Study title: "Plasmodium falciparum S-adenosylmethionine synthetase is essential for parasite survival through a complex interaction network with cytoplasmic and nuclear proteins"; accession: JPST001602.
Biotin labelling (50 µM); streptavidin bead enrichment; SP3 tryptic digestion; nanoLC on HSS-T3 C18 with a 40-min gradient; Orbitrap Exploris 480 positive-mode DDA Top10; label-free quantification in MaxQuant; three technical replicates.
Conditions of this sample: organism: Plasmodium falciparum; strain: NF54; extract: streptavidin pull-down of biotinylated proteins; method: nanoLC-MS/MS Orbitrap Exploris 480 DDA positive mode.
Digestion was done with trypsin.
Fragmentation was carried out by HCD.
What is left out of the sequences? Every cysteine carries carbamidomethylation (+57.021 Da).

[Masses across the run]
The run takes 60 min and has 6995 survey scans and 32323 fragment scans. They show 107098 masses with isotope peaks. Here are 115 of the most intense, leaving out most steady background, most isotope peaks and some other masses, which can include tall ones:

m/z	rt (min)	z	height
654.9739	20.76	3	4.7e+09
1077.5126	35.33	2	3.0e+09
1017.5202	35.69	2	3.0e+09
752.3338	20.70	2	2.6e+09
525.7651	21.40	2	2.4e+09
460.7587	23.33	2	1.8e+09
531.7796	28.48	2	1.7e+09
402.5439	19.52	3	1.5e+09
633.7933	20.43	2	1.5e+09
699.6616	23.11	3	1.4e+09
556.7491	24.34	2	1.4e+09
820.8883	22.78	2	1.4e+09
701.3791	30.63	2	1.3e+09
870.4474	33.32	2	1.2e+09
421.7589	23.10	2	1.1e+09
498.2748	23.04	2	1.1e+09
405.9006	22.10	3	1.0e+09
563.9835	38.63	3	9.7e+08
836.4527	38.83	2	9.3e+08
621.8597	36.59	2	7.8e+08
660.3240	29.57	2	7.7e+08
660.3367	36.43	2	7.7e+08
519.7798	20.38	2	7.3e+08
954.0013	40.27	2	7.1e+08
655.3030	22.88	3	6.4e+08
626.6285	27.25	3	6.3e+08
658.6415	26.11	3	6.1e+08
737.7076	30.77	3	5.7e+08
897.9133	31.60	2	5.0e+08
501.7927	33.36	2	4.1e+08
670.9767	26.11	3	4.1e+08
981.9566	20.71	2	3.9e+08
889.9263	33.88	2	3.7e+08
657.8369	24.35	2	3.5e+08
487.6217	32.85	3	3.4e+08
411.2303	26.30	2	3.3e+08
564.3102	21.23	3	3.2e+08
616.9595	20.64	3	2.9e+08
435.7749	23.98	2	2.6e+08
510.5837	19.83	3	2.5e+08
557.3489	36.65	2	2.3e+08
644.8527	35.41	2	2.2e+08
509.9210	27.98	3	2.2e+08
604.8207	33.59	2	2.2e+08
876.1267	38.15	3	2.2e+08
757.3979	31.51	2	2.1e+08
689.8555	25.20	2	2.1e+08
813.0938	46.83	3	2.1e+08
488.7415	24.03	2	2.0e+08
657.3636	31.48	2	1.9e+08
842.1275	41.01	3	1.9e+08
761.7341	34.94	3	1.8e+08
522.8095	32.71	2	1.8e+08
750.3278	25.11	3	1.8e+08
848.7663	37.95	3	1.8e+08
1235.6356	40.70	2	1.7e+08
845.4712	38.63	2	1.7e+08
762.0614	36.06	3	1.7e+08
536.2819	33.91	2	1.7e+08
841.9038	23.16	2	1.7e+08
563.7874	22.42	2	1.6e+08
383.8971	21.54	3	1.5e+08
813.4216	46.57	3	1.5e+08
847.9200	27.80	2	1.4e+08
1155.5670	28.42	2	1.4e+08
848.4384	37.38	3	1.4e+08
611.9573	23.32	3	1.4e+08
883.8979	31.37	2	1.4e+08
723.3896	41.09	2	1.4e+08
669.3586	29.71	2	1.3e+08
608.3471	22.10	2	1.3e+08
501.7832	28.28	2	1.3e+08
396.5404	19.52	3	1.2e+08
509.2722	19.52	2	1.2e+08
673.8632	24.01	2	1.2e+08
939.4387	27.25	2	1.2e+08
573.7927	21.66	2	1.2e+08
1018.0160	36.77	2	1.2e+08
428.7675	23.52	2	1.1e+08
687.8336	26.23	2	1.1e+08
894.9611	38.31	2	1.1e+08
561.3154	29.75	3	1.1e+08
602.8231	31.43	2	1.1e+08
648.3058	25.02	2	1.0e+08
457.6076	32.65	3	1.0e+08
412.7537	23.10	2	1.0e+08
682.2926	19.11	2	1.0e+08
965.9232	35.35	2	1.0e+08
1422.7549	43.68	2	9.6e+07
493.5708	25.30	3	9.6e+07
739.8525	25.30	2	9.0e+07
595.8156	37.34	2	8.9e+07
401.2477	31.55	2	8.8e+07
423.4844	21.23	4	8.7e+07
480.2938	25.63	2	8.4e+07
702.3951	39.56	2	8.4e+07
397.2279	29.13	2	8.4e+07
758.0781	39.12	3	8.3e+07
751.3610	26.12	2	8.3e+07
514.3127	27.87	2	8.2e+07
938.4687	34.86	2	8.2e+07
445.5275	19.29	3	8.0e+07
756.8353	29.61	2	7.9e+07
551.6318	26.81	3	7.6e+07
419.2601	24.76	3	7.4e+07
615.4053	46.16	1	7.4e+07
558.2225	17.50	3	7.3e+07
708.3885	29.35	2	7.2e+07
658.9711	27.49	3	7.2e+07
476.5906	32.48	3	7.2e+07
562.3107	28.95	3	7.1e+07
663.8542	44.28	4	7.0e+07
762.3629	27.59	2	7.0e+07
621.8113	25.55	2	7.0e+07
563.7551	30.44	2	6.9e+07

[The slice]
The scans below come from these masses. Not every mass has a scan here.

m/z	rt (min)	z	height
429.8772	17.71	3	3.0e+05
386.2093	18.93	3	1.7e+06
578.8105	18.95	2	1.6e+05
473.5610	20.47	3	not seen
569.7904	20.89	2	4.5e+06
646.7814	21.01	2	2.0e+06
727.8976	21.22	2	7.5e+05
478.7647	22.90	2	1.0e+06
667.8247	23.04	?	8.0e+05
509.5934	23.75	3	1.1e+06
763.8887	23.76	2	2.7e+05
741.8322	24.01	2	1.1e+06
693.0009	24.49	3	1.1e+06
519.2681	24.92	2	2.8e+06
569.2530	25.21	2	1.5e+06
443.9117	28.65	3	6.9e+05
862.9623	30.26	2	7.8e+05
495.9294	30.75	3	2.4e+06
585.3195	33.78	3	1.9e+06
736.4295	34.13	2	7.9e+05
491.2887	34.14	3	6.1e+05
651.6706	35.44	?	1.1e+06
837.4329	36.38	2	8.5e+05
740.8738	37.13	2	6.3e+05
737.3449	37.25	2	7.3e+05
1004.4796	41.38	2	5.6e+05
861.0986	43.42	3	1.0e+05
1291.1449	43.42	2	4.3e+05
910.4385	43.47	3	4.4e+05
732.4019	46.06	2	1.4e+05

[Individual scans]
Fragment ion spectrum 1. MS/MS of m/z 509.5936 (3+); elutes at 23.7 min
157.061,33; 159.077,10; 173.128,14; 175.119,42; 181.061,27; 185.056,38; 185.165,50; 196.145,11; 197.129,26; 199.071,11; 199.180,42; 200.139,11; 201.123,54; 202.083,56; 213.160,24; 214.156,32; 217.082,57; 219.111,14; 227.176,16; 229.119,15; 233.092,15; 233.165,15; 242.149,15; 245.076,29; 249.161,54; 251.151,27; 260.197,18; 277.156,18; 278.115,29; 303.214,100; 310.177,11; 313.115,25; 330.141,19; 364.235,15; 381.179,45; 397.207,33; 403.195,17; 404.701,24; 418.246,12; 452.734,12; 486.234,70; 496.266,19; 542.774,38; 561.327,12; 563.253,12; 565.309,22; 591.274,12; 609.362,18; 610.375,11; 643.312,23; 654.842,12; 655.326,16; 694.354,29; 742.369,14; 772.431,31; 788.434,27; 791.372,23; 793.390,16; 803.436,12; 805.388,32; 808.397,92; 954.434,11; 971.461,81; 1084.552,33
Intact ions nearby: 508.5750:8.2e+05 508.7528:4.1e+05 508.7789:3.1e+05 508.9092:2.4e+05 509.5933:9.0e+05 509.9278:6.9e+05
Ranking: {"SNQIIYNEFDKR": "99%"}
Marked peaks:
175.119  y(1)+
185.056  b(2)-NH3+
199.180  int II-CO
202.083  b(2)+
214.156  int QI-CO
227.176  int II
242.149  int QI
249.161  int IY-CO
277.156  int IY
278.115  int YN
303.214  y(2)+
313.115  b(3)-NH3+
330.141  b(3)+
404.701  y(6)++
418.246  y(3)+
486.234  y(7)++
542.774  y(8)++
565.309  y(4)+
694.354  y(5)+
791.372  y(6)-NH3+
808.397  y(6)+
954.434  y(7)-NH3+
971.461  y(7)+
1084.552  y(8)+

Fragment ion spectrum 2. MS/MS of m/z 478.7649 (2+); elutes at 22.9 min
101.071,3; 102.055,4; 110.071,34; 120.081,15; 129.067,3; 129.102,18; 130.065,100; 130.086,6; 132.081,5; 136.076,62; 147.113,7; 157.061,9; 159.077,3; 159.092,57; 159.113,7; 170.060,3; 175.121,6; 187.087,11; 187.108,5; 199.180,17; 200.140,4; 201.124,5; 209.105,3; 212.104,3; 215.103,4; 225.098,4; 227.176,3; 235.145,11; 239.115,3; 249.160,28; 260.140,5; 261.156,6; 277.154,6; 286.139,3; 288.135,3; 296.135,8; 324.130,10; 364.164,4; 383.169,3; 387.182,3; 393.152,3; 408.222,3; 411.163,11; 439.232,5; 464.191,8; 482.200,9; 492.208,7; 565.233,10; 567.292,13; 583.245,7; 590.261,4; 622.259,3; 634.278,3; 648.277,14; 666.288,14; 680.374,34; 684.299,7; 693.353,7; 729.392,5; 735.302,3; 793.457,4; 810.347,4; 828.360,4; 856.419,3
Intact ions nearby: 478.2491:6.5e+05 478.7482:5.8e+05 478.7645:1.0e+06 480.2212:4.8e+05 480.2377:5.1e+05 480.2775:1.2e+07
Ranking: {"YIIQTYR": "75%"}
Marked peaks:
101.071  immonium Q
136.076  immonium Y
175.121  y(1)+
249.160  a(2)+
277.154  b(2)+
439.232  y(3)+
567.292  y(4)+
680.374  y(5)+
793.457  y(6)+

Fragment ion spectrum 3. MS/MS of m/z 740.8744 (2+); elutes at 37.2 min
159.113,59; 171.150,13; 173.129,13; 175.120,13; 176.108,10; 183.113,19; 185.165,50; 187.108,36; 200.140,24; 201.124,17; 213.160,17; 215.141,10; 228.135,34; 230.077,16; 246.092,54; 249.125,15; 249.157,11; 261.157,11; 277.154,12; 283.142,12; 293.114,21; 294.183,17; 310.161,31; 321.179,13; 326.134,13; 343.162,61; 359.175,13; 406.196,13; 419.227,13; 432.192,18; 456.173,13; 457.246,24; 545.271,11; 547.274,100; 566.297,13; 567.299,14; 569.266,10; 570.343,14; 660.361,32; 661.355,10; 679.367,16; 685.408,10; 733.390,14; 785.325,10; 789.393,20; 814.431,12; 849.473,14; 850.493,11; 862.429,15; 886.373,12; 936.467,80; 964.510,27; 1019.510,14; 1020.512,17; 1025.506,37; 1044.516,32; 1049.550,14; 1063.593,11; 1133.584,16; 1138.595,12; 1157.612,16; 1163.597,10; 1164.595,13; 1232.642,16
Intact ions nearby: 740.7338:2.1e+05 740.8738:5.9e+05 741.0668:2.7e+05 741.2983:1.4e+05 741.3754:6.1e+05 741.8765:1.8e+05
Ranking: {"SVMNIFELPESSK": "99%"}
Marked peaks:
159.113  a(2)+
187.108  b(2)+
321.179  y(3)+
359.175  int MNI
432.192  b(4)+
545.271  b(5)+
547.274  y(5)+
660.361  y(6)+
789.393  y(7)+
936.467  y(8)+
1049.550  y(9)+
1163.597  y(10)+
1164.595  y(10)+ isotope
Probable co-eluting peptide: KLGGTIEDTEIVDGLIFTGNK (3+), giving y(2)+ 261.157, y(4)+ 419.227, y(5)+ 566.297, b(8)+ 814.431, y(9)+ 964.510, b(11)+ 1157.612

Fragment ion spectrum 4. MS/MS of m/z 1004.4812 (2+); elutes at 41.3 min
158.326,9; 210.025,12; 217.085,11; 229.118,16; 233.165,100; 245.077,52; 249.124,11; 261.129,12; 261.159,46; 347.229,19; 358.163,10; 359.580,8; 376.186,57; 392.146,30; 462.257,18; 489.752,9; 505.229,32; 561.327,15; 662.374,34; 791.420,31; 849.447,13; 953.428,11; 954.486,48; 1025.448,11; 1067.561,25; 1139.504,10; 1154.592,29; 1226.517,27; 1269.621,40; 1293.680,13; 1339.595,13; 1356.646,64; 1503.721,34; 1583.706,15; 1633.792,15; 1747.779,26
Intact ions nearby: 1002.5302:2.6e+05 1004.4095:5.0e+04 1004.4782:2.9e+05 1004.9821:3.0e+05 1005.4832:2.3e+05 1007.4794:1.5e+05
Ranking: {"FLDEFSDSLYETVDSIK": "99%"}
Marked peaks:
229.118  int LD
233.165  a(2)+
245.077  int DE
261.159  b(2)+
347.229  y(3)+
358.163  int LDE
376.186  b(3)+
392.146  int DEF
462.257  y(4)+
505.229  b(4)+
561.327  y(5)+
662.374  y(6)+
791.420  y(7)+
954.486  y(8)+
1067.561  y(9)+
1154.592  y(10)+
1269.621  y(11)+
1356.646  y(12)+
1503.721  y(13)+
1747.779  y(15)+

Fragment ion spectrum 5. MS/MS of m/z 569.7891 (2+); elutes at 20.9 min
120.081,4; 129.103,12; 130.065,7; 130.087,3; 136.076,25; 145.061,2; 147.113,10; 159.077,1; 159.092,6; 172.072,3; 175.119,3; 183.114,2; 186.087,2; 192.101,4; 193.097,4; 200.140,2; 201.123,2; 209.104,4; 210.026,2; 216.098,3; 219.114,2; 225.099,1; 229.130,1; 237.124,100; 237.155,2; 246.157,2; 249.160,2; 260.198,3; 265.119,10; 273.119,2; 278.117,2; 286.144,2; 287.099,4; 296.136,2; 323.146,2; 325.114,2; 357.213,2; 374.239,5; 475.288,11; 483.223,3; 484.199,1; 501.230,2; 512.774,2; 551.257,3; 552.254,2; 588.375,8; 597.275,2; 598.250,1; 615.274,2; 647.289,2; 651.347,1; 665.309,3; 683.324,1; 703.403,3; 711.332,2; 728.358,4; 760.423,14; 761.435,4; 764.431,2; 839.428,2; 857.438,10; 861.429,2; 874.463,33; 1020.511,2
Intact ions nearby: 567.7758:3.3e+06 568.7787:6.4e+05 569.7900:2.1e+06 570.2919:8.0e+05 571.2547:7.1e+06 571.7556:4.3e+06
Ranking: {"TYNGDITNIK": "90%"}
Marked peaks:
129.103  y(1)-H2O+
130.087  y(1)-NH3+
136.076  immonium Y
147.113  y(1)+
172.072  int NG
216.098  int TN
237.124  a(2)+
260.198  y(2)+
265.119  b(2)+
287.099  int NGD
357.213  y(3)-NH3+
374.239  y(3)+
475.288  y(4)+
588.375  y(5)+
703.403  y(6)+
760.423  y(7)+
857.438  y(8)-NH3+
874.463  y(8)+
1020.511  y(9)-NH3+

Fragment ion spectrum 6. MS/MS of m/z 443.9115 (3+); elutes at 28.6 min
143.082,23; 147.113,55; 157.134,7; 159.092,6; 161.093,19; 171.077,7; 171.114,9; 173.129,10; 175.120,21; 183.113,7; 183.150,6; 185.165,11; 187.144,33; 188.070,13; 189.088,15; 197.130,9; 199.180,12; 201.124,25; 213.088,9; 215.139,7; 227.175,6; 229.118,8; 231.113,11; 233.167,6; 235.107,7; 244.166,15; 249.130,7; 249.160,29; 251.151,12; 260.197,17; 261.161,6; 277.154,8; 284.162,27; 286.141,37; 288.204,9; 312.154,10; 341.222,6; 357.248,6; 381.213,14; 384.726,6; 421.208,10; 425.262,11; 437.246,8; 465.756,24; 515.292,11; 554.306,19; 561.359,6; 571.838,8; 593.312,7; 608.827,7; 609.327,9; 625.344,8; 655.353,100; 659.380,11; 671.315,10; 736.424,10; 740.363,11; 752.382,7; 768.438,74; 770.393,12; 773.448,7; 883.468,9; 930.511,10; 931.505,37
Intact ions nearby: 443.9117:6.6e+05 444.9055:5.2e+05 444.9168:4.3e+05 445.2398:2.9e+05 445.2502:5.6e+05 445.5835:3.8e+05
Ranking: {"IGDLYITEHLR": "99%"}
Marked peaks:
171.114  b(2)+
175.120  y(1)+
286.141  b(3)+
288.204  y(2)+
381.213  b(4)-H2O+
384.726  y(6)++
425.262  y(3)+
554.306  y(4)+
608.827  y(10)++
609.327  y(10)++ isotope
655.353  y(5)+
768.438  y(6)+
931.505  y(7)+

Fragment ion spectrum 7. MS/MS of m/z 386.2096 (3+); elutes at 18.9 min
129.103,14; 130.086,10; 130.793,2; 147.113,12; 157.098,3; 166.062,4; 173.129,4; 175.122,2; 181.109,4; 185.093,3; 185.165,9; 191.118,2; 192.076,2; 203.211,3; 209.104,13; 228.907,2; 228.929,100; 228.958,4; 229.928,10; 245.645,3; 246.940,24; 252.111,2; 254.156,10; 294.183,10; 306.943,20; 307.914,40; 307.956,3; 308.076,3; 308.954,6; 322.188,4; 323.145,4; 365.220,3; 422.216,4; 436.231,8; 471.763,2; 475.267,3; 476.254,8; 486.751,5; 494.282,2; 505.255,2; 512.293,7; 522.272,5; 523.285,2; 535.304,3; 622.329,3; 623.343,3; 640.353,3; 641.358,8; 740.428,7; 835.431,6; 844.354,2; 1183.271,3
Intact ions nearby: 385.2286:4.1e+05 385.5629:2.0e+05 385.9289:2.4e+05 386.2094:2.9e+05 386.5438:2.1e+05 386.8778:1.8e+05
Ranking: {"IAHNVEQAFK": "99%"}
Marked peaks:
129.103  y(1)-H2O+
130.086  y(1)-NH3+
147.113  y(1)+
294.183  y(2)+
322.188  b(3)+
365.220  y(3)+
436.231  b(4)+
475.267  y(4)-H2O+
476.254  y(4)-NH3+
486.751  y(8)++
522.272  y(9)++
535.304  b(5)+
622.329  y(5)+
835.431  y(7)+

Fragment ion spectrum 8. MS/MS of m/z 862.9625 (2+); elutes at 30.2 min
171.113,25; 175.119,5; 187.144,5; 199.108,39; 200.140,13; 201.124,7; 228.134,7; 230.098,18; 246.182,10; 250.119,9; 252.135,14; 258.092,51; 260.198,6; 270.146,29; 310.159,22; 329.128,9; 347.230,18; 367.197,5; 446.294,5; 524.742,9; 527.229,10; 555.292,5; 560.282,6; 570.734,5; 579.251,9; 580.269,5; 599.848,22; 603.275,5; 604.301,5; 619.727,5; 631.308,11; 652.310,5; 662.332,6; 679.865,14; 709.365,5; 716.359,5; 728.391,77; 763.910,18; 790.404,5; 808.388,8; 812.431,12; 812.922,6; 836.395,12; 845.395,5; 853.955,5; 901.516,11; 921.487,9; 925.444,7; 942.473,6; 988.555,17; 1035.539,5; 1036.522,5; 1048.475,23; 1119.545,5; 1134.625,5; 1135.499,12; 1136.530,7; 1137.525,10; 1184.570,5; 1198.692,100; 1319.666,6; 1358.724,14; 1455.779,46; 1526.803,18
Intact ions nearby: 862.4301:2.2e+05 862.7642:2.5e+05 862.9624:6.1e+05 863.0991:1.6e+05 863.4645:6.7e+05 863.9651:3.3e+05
Ranking: {"TPAPCPLSTK(+226.08)VTVK": "90%"}
Marked peaks:
171.113  a(2)+
199.108  b(2)+
201.124  int LS
230.098  int PC-CO
246.182  y(2)+
252.135  b(3)-H2O+
258.092  int PC
270.146  b(3)+
329.128  int APC
347.230  y(3)+
367.197  b(4)+
446.294  y(4)+
527.229  b(5)+
599.848  y(9)++
631.308  b(10)-H2O++
679.865  y(10)++
728.391  y(11)++
763.910  y(12)++
812.431  y(13)++
853.955  precursor-H2O++
901.516  y(6)+
925.444  b(9)+
988.555  y(7)+
1198.692  y(9)+
1358.724  y(10)+
1455.779  y(11)+
1526.803  y(12)+

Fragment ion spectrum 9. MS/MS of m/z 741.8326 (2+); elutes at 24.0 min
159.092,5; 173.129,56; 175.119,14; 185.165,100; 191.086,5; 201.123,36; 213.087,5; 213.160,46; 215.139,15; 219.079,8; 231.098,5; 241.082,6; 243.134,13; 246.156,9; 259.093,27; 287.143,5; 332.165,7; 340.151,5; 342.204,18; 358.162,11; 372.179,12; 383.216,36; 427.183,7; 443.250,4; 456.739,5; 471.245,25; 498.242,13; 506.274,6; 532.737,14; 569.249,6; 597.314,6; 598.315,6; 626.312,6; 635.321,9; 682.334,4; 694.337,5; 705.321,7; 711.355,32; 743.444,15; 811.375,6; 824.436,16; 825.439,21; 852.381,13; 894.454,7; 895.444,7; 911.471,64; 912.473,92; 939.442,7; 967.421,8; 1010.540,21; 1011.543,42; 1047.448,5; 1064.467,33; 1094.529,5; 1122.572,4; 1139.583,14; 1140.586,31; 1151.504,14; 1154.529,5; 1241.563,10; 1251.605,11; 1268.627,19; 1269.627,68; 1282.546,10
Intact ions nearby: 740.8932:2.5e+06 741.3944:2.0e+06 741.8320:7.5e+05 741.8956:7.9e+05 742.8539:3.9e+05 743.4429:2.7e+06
Ranking: {"SIMSPDFNNDTNK": "99%"}
Marked peaks:
173.129  a(2)+
201.123  b(2)+
332.165  b(3)+
498.242  b(5)-H2O+
532.737  y(9)++
705.321  y(6)+
852.381  y(7)+
967.421  y(8)+
1047.448  y(9)-NH3+
1064.467  y(9)+
1151.504  y(10)+
1282.546  y(11)+
Probable co-eluting peptide: EISSQQELCSFR (2+), giving y(1)+ 175.119, b(2)+ 243.134, y(4)+ 569.249, y(5)+ 682.334, y(6)+ 811.375, y(7)+ 939.442, y(9)+ 1154.529, y(10)+ 1241.563

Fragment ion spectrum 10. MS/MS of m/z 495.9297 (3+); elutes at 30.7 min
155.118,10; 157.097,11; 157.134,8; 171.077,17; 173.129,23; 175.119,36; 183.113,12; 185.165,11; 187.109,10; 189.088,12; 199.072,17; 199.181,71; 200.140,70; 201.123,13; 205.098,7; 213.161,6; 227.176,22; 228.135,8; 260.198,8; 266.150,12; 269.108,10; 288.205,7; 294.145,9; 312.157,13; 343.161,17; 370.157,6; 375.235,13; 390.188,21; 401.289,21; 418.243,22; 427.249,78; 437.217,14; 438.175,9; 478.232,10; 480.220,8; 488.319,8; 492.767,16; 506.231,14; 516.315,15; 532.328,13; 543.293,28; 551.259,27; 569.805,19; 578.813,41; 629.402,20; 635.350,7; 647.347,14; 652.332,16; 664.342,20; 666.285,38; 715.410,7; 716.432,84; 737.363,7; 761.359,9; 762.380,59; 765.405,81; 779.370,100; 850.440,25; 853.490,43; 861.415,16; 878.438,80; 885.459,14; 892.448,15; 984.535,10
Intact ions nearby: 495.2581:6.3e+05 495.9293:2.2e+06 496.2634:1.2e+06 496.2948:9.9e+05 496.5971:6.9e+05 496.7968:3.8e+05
Ranking: {"ESLATMHSLDIIR": "99%"}
Marked peaks:
175.119  y(1)+
189.088  a(2)+
199.072  b(2)-H2O+
288.205  y(2)+
312.157  b(3)-H2O+
370.157  int TMH
401.289  y(3)+
418.243  y(7)-H2O++
427.249  y(7)++
492.767  y(8)++
516.315  y(4)+
543.293  y(9)++
569.805  y(10)-H2O++
578.813  y(10)++
629.402  y(5)+
635.350  y(11)++
716.432  y(6)+
853.490  y(7)+
984.535  y(8)+

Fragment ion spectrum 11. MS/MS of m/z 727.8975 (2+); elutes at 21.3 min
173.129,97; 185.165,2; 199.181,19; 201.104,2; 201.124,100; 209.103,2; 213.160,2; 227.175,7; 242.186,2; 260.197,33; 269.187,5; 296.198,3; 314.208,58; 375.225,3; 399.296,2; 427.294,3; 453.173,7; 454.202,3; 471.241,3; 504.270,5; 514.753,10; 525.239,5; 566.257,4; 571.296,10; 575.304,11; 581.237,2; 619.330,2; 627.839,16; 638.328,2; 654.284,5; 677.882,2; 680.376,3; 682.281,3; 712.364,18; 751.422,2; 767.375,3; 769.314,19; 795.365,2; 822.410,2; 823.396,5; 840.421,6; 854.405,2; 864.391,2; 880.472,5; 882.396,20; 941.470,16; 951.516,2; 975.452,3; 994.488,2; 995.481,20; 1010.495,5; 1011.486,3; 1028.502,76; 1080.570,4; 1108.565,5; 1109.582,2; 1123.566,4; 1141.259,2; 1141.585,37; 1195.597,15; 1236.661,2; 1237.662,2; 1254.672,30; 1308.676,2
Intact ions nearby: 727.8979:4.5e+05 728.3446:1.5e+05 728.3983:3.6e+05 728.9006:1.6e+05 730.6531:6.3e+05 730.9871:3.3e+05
Ranking: {"TVLISTQHAEDIK": "99%"}
Marked peaks:
173.129  a(2)+
185.165  int VL-CO
199.181  int LI-CO
201.124  b(2)+
209.103  int HA
213.160  int VL
227.175  int LI
242.186  y(2)-H2O+
260.197  y(2)+
296.198  b(3)-H2O+
314.208  b(3)+
375.225  y(3)+
399.296  a(4)+
427.294  b(4)+
453.173  int HAED
454.202  int STQH
471.241  y(8)++
504.270  y(4)+
514.753  y(9)++
571.296  y(10)++
575.304  y(5)+
619.330  y(11)-NH3++
627.839  y(11)++
712.364  y(6)+
822.410  y(7)-H2O+
823.396  y(7)-NH3+
840.421  y(7)+
941.470  y(8)+
1010.495  y(9)-H2O+
1028.502  y(9)+
1080.570  b(10)+
1123.566  y(10)-H2O+
1141.585  y(10)+
1195.597  b(11)+
1236.661  y(11)-H2O+
1237.662  y(11)-H2O+ isotope
1254.672  y(11)+
1308.676  b(12)+

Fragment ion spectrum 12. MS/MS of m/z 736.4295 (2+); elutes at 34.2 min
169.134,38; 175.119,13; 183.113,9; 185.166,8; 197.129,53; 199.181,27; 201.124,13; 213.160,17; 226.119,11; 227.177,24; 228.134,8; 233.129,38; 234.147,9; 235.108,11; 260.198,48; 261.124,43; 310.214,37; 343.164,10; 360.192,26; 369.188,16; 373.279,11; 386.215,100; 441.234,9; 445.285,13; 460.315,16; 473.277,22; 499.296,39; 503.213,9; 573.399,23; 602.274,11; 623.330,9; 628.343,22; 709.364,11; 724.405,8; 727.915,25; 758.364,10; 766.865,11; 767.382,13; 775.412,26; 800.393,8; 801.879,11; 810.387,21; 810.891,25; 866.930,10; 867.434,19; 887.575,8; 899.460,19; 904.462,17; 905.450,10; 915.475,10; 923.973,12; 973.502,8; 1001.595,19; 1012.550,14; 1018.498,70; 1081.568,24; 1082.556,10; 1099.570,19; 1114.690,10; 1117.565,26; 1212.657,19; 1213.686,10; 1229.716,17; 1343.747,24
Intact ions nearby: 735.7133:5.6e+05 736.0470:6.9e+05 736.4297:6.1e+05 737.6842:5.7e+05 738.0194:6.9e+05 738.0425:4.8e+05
Ranking: {"KNDLNNTVLSILK": "99%"}
Marked peaks:
226.119  b(2)-NH3+
260.198  y(2)+
343.164  int NDL
373.279  y(3)+
441.234  b(8)-H2O++
460.315  y(4)+
573.399  y(5)+
727.915  precursor-NH3++
800.393  b(7)+
899.460  b(8)+
1001.595  y(9)+
1012.550  b(9)+
1081.568  b(10)-H2O+
1082.556  b(10)-NH3+
1099.570  b(10)+
1114.690  y(10)+
1212.657  b(11)+
1229.716  y(11)+
1343.747  y(12)+

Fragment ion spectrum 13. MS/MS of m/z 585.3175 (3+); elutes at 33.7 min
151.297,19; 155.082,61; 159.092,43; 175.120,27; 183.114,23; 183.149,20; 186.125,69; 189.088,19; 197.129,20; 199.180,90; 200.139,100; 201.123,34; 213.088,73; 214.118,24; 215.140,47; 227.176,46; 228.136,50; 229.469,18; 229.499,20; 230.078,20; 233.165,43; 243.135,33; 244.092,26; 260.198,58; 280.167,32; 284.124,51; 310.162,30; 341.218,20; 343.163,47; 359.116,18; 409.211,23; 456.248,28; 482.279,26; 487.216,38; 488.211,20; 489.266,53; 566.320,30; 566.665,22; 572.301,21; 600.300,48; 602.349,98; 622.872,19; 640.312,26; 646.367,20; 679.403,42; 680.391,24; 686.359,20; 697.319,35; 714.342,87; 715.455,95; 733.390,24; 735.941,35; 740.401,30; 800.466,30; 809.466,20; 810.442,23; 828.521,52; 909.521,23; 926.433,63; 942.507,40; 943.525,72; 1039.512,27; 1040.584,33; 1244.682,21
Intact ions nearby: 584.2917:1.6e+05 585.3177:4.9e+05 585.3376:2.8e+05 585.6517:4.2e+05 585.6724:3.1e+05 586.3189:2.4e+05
Ranking: {"KDDQINPDIIINDIK": "99%"}
Marked peaks:
260.198  y(2)+
341.218  int IIN
343.163  int IND
456.248  int IIND
487.216  b(4)+
489.266  y(4)+
572.301  a(5)+
600.300  b(5)+
602.349  y(5)+
697.319  b(6)-NH3+
714.342  b(6)+
828.521  y(7)+
926.433  b(8)+
1039.512  b(9)+

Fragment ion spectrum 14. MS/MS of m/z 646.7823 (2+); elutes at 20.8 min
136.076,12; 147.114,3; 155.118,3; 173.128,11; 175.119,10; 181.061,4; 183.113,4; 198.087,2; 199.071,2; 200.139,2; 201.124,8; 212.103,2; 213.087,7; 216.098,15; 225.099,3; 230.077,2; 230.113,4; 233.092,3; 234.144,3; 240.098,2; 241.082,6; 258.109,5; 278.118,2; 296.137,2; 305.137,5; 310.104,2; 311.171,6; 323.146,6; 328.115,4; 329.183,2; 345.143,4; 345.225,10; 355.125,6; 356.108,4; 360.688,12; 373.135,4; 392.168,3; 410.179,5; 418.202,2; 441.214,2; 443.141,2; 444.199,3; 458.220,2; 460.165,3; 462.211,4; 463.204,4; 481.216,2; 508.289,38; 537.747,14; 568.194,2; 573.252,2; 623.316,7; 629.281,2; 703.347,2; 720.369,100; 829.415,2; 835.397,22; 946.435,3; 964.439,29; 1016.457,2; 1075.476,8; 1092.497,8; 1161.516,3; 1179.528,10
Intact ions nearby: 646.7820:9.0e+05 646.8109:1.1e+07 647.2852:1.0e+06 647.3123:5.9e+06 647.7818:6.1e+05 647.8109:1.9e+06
Ranking: {"DNSM(+15.99)TSYMLSK": "55%"}
Marked peaks:
136.076  immonium Y
147.114  y(1)+
230.077  b(2)+
234.144  y(2)+
623.316  y(5)-H2O+
829.415  y(7)+

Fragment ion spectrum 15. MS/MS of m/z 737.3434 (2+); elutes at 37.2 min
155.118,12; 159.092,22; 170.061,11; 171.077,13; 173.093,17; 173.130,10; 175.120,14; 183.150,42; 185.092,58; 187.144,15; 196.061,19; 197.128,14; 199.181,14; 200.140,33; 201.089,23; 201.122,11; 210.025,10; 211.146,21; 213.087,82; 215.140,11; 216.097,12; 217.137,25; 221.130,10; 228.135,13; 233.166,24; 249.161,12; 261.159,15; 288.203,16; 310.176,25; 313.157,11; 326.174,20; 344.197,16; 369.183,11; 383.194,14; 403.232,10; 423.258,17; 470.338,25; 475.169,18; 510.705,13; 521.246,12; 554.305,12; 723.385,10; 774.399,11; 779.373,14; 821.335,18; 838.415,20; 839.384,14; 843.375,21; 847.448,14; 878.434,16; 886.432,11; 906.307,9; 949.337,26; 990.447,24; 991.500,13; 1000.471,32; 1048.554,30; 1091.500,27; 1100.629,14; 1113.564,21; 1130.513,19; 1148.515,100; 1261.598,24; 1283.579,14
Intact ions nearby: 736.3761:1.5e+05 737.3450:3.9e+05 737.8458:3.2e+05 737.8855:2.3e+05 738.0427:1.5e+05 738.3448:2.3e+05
Ranking: {"DPIGTFCEMLYK": "99%"}
Marked peaks:
185.092  a(2)+
213.087  b(2)+
310.176  y(2)+
326.174  b(3)+
383.194  b(4)+
423.258  y(3)+
554.305  y(4)+
843.375  y(6)+
990.447  y(7)+
1091.500  y(8)+
1130.513  y(9)-H2O+
1148.515  y(9)+
1261.598  y(10)+

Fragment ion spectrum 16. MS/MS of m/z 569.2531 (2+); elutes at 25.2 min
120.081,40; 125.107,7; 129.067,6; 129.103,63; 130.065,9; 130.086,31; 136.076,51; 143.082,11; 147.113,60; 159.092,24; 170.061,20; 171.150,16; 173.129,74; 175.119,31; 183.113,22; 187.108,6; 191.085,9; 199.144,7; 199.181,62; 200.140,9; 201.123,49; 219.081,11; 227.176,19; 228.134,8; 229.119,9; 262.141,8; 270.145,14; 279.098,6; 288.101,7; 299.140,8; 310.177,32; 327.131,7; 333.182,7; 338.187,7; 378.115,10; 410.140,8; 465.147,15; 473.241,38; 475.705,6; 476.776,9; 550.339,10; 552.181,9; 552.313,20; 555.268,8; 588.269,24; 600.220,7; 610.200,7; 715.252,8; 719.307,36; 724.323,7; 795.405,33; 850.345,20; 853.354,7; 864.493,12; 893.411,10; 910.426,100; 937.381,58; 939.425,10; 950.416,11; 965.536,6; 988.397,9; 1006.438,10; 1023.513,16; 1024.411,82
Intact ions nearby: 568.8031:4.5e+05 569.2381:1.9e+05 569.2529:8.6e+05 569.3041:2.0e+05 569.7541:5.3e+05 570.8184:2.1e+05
Ranking: {"ISSMMDYYK": "99%"}
Marked peaks:
129.103  y(1)-H2O+
130.086  y(1)-NH3+
136.076  immonium Y
147.113  y(1)+
173.129  a(2)+
183.113  b(2)-H2O+
191.085  int SM-CO
201.123  b(2)+
219.081  int SM
270.145  b(3)-H2O+
279.098  int DY
310.177  y(2)+
378.115  int MMD
410.140  int MDY
465.147  int SMMD
473.241  y(3)+
588.269  y(4)+
719.307  y(5)+
850.345  y(6)+
937.381  y(7)+
1024.411  y(8)+

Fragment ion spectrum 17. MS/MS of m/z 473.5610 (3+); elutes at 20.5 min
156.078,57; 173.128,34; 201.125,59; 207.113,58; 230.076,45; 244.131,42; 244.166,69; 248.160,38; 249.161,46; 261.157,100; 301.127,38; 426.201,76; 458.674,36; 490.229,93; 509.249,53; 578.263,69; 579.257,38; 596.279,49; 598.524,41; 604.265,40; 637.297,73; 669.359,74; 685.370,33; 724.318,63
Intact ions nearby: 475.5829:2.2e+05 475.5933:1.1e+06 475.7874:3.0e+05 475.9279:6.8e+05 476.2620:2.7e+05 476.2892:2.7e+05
Ranking: {"SGNHLSVSFNDNK": "99%"}
Marked peaks:
173.128  int LS-CO
201.125  int LS
230.076  int ND
244.131  y(2)-NH3+
261.157  y(2)+
490.229  y(4)+
509.249  b(5)+
579.257  b(6)-NH3+
596.279  b(6)+
637.297  y(5)+

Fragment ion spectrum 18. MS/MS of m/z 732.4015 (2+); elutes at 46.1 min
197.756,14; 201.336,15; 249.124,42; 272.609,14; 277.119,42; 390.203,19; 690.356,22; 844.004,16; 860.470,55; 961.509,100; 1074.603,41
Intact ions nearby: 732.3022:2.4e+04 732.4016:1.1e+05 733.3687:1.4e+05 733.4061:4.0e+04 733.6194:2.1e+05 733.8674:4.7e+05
Ranking: {"EFLITGILCELR": "90%"}
Marked peaks:
249.124  a(2)+
277.119  b(2)+
390.203  b(3)+
690.356  y(5)+
860.470  y(7)+
961.509  y(8)+
1074.603  y(9)+

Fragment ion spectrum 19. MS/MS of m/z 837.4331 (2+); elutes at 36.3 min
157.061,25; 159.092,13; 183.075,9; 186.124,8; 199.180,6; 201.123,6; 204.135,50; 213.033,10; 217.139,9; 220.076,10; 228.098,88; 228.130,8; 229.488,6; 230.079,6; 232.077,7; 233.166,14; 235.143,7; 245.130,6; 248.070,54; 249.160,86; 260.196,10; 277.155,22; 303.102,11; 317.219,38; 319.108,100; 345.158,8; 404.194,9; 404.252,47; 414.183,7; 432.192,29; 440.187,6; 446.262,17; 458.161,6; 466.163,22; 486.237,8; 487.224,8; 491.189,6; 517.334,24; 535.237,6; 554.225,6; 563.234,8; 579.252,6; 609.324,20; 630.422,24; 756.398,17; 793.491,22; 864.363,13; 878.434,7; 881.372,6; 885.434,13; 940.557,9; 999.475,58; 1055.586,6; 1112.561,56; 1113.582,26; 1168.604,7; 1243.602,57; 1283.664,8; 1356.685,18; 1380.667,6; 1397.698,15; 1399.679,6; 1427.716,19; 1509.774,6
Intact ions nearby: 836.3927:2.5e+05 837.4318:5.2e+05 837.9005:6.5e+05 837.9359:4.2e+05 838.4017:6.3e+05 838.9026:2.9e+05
Ranking: {"YLNDNNFYIISIGK": "99%"}
Marked peaks:
186.124  y(2)-H2O+
204.135  y(2)+
249.160  a(2)+
277.155  b(2)+
317.219  y(3)+
404.252  y(4)+
458.161  int NDNN
491.189  int DNNF
517.334  y(5)+
630.422  y(6)+
793.491  y(7)+
864.363  b(7)-NH3+
881.372  b(7)+
940.557  y(8)+
1283.664  y(11)+
1380.667  y(12)-NH3+
1397.698  y(12)+
Probable co-eluting peptide: SCALMINEFYEGIK (2+), giving b(2)+ 248.070, y(2)+ 260.196, b(3)+ 319.108, b(4)+ 432.192, y(4)+ 446.262, b(5)+ 563.234, y(5)+ 609.324, y(6)+ 756.398, y(7)+ 885.434, y(8)+ 999.475, y(9)+ 1112.561, y(10)+ 1243.602, y(11)+ 1356.685

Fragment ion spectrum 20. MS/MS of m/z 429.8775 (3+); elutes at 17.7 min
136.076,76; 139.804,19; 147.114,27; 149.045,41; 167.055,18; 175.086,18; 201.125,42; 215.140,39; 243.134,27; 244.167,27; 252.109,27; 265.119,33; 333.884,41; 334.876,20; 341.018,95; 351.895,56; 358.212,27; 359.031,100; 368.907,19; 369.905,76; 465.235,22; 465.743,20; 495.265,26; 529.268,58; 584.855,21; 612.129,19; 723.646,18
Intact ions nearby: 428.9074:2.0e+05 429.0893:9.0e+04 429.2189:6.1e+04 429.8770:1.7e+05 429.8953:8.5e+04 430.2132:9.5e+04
Ranking: {"LEYNCIHNPK": "98%"}
Marked peaks:
136.076  immonium Y
147.114  y(1)+
215.140  a(2)+
243.134  b(2)+
244.167  y(2)+
358.212  y(3)+
495.265  y(4)+

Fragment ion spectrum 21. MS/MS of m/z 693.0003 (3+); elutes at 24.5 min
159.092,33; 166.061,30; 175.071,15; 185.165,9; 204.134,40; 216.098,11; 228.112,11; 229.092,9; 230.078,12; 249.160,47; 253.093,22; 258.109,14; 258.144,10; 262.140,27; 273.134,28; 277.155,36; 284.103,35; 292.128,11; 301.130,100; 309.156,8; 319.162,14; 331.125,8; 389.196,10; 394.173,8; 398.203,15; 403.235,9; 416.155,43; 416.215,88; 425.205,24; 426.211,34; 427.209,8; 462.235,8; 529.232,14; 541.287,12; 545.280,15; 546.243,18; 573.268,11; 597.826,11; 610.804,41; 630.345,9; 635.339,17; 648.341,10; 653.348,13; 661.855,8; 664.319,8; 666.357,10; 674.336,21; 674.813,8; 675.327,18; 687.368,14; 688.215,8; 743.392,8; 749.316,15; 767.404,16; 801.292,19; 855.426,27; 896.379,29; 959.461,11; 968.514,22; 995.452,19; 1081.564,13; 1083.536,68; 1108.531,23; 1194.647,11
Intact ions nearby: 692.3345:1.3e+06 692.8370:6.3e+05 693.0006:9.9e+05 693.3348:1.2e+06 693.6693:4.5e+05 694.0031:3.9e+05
Ranking: {"SSTNDSYQLSNIHTIPN(+0.98)GK": "99%"}
Marked peaks:
175.071  b(2)+
204.134  y(2)+
258.109  b(3)-H2O+
319.162  y(3)+
331.125  int TND
398.203  y(4)-H2O+
416.215  y(4)+
541.287  y(10)++
597.826  y(11)++
630.345  y(6)+
653.348  y(12)-NH3++
661.855  y(12)++
743.392  y(13)++
767.404  y(7)+
1081.564  y(10)+
1194.647  y(11)+

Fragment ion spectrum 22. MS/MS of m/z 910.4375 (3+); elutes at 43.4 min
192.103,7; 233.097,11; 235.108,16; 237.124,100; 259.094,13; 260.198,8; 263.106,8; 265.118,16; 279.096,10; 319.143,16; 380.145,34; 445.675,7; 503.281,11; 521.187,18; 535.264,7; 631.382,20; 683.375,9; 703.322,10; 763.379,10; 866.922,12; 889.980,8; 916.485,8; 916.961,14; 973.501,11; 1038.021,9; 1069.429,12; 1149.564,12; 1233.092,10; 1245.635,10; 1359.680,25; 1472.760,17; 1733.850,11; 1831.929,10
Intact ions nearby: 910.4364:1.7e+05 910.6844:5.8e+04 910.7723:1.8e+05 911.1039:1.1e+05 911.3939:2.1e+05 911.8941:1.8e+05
Ranking: {"TYDFEEIVEMLNNEEEIKNEIK": "90%"}
Marked peaks:
237.124  a(2)+
259.094  int EE
260.198  y(2)+
265.118  b(2)+
279.096  int YD
380.145  b(3)+
503.281  y(4)+
521.187  int DFEE
631.382  y(5)+
866.922  y(14)++
1233.092  y(20)++
1245.635  y(10)+
1359.680  y(11)+
1472.760  y(12)+
1831.929  y(15)+

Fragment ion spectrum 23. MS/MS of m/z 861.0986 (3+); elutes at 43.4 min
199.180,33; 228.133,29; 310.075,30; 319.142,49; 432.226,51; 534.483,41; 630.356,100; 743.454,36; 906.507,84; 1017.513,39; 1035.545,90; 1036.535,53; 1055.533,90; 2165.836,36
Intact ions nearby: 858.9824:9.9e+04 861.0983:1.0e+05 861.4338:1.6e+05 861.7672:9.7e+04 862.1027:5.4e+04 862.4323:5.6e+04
Ranking: {"GFNIINNVVDTNNMEYINLIDR": "90%"}
Marked peaks:
228.133  int NI
319.142  b(3)+
432.226  b(4)+
630.356  y(5)+
743.454  y(6)+
906.507  y(7)+
1035.545  y(8)+

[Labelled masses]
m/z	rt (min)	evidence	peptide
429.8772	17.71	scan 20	LEYNCIHNPK
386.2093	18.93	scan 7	IAHNVEQAFK
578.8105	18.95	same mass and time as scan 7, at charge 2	IAHNVEQAFK
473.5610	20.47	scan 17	SGNHLSVSFNDNK
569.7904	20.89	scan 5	TYNGDITNIK
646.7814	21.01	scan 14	DNSM(+15.99)TSYMLSK (uncertain)
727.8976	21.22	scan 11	TVLISTQHAEDIK
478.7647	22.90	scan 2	YIIQTYR (uncertain)
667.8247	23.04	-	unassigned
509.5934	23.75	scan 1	SNQIIYNEFDKR
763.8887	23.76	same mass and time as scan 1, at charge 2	SNQIIYNEFDKR
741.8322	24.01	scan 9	SIMSPDFNNDTNK
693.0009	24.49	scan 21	SSTNDSYQLSNIHTIPN(+0.98)GK
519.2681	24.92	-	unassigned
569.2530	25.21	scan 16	ISSMMDYYK
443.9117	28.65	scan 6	IGDLYITEHLR
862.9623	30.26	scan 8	TPAPCPLSTK(+226.08)VTVK
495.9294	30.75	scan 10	ESLATMHSLDIIR
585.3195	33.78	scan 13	KDDQINPDIIINDIK
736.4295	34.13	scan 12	KNDLNNTVLSILK
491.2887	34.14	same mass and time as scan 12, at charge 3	KNDLNNTVLSILK
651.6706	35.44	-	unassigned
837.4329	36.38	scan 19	YLNDNNFYIISIGK
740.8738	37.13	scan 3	SVMNIFELPESSK
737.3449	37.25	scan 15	DPIGTFCEMLYK
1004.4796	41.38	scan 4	FLDEFSDSLYETVDSIK
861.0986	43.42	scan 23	GFNIINNVVDTNNMEYINLIDR
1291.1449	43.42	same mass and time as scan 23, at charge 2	GFNIINNVVDTNNMEYINLIDR
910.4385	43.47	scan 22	TYDFEEIVEMLNNEEEIKNEIK
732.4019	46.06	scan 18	EFLITGILCELR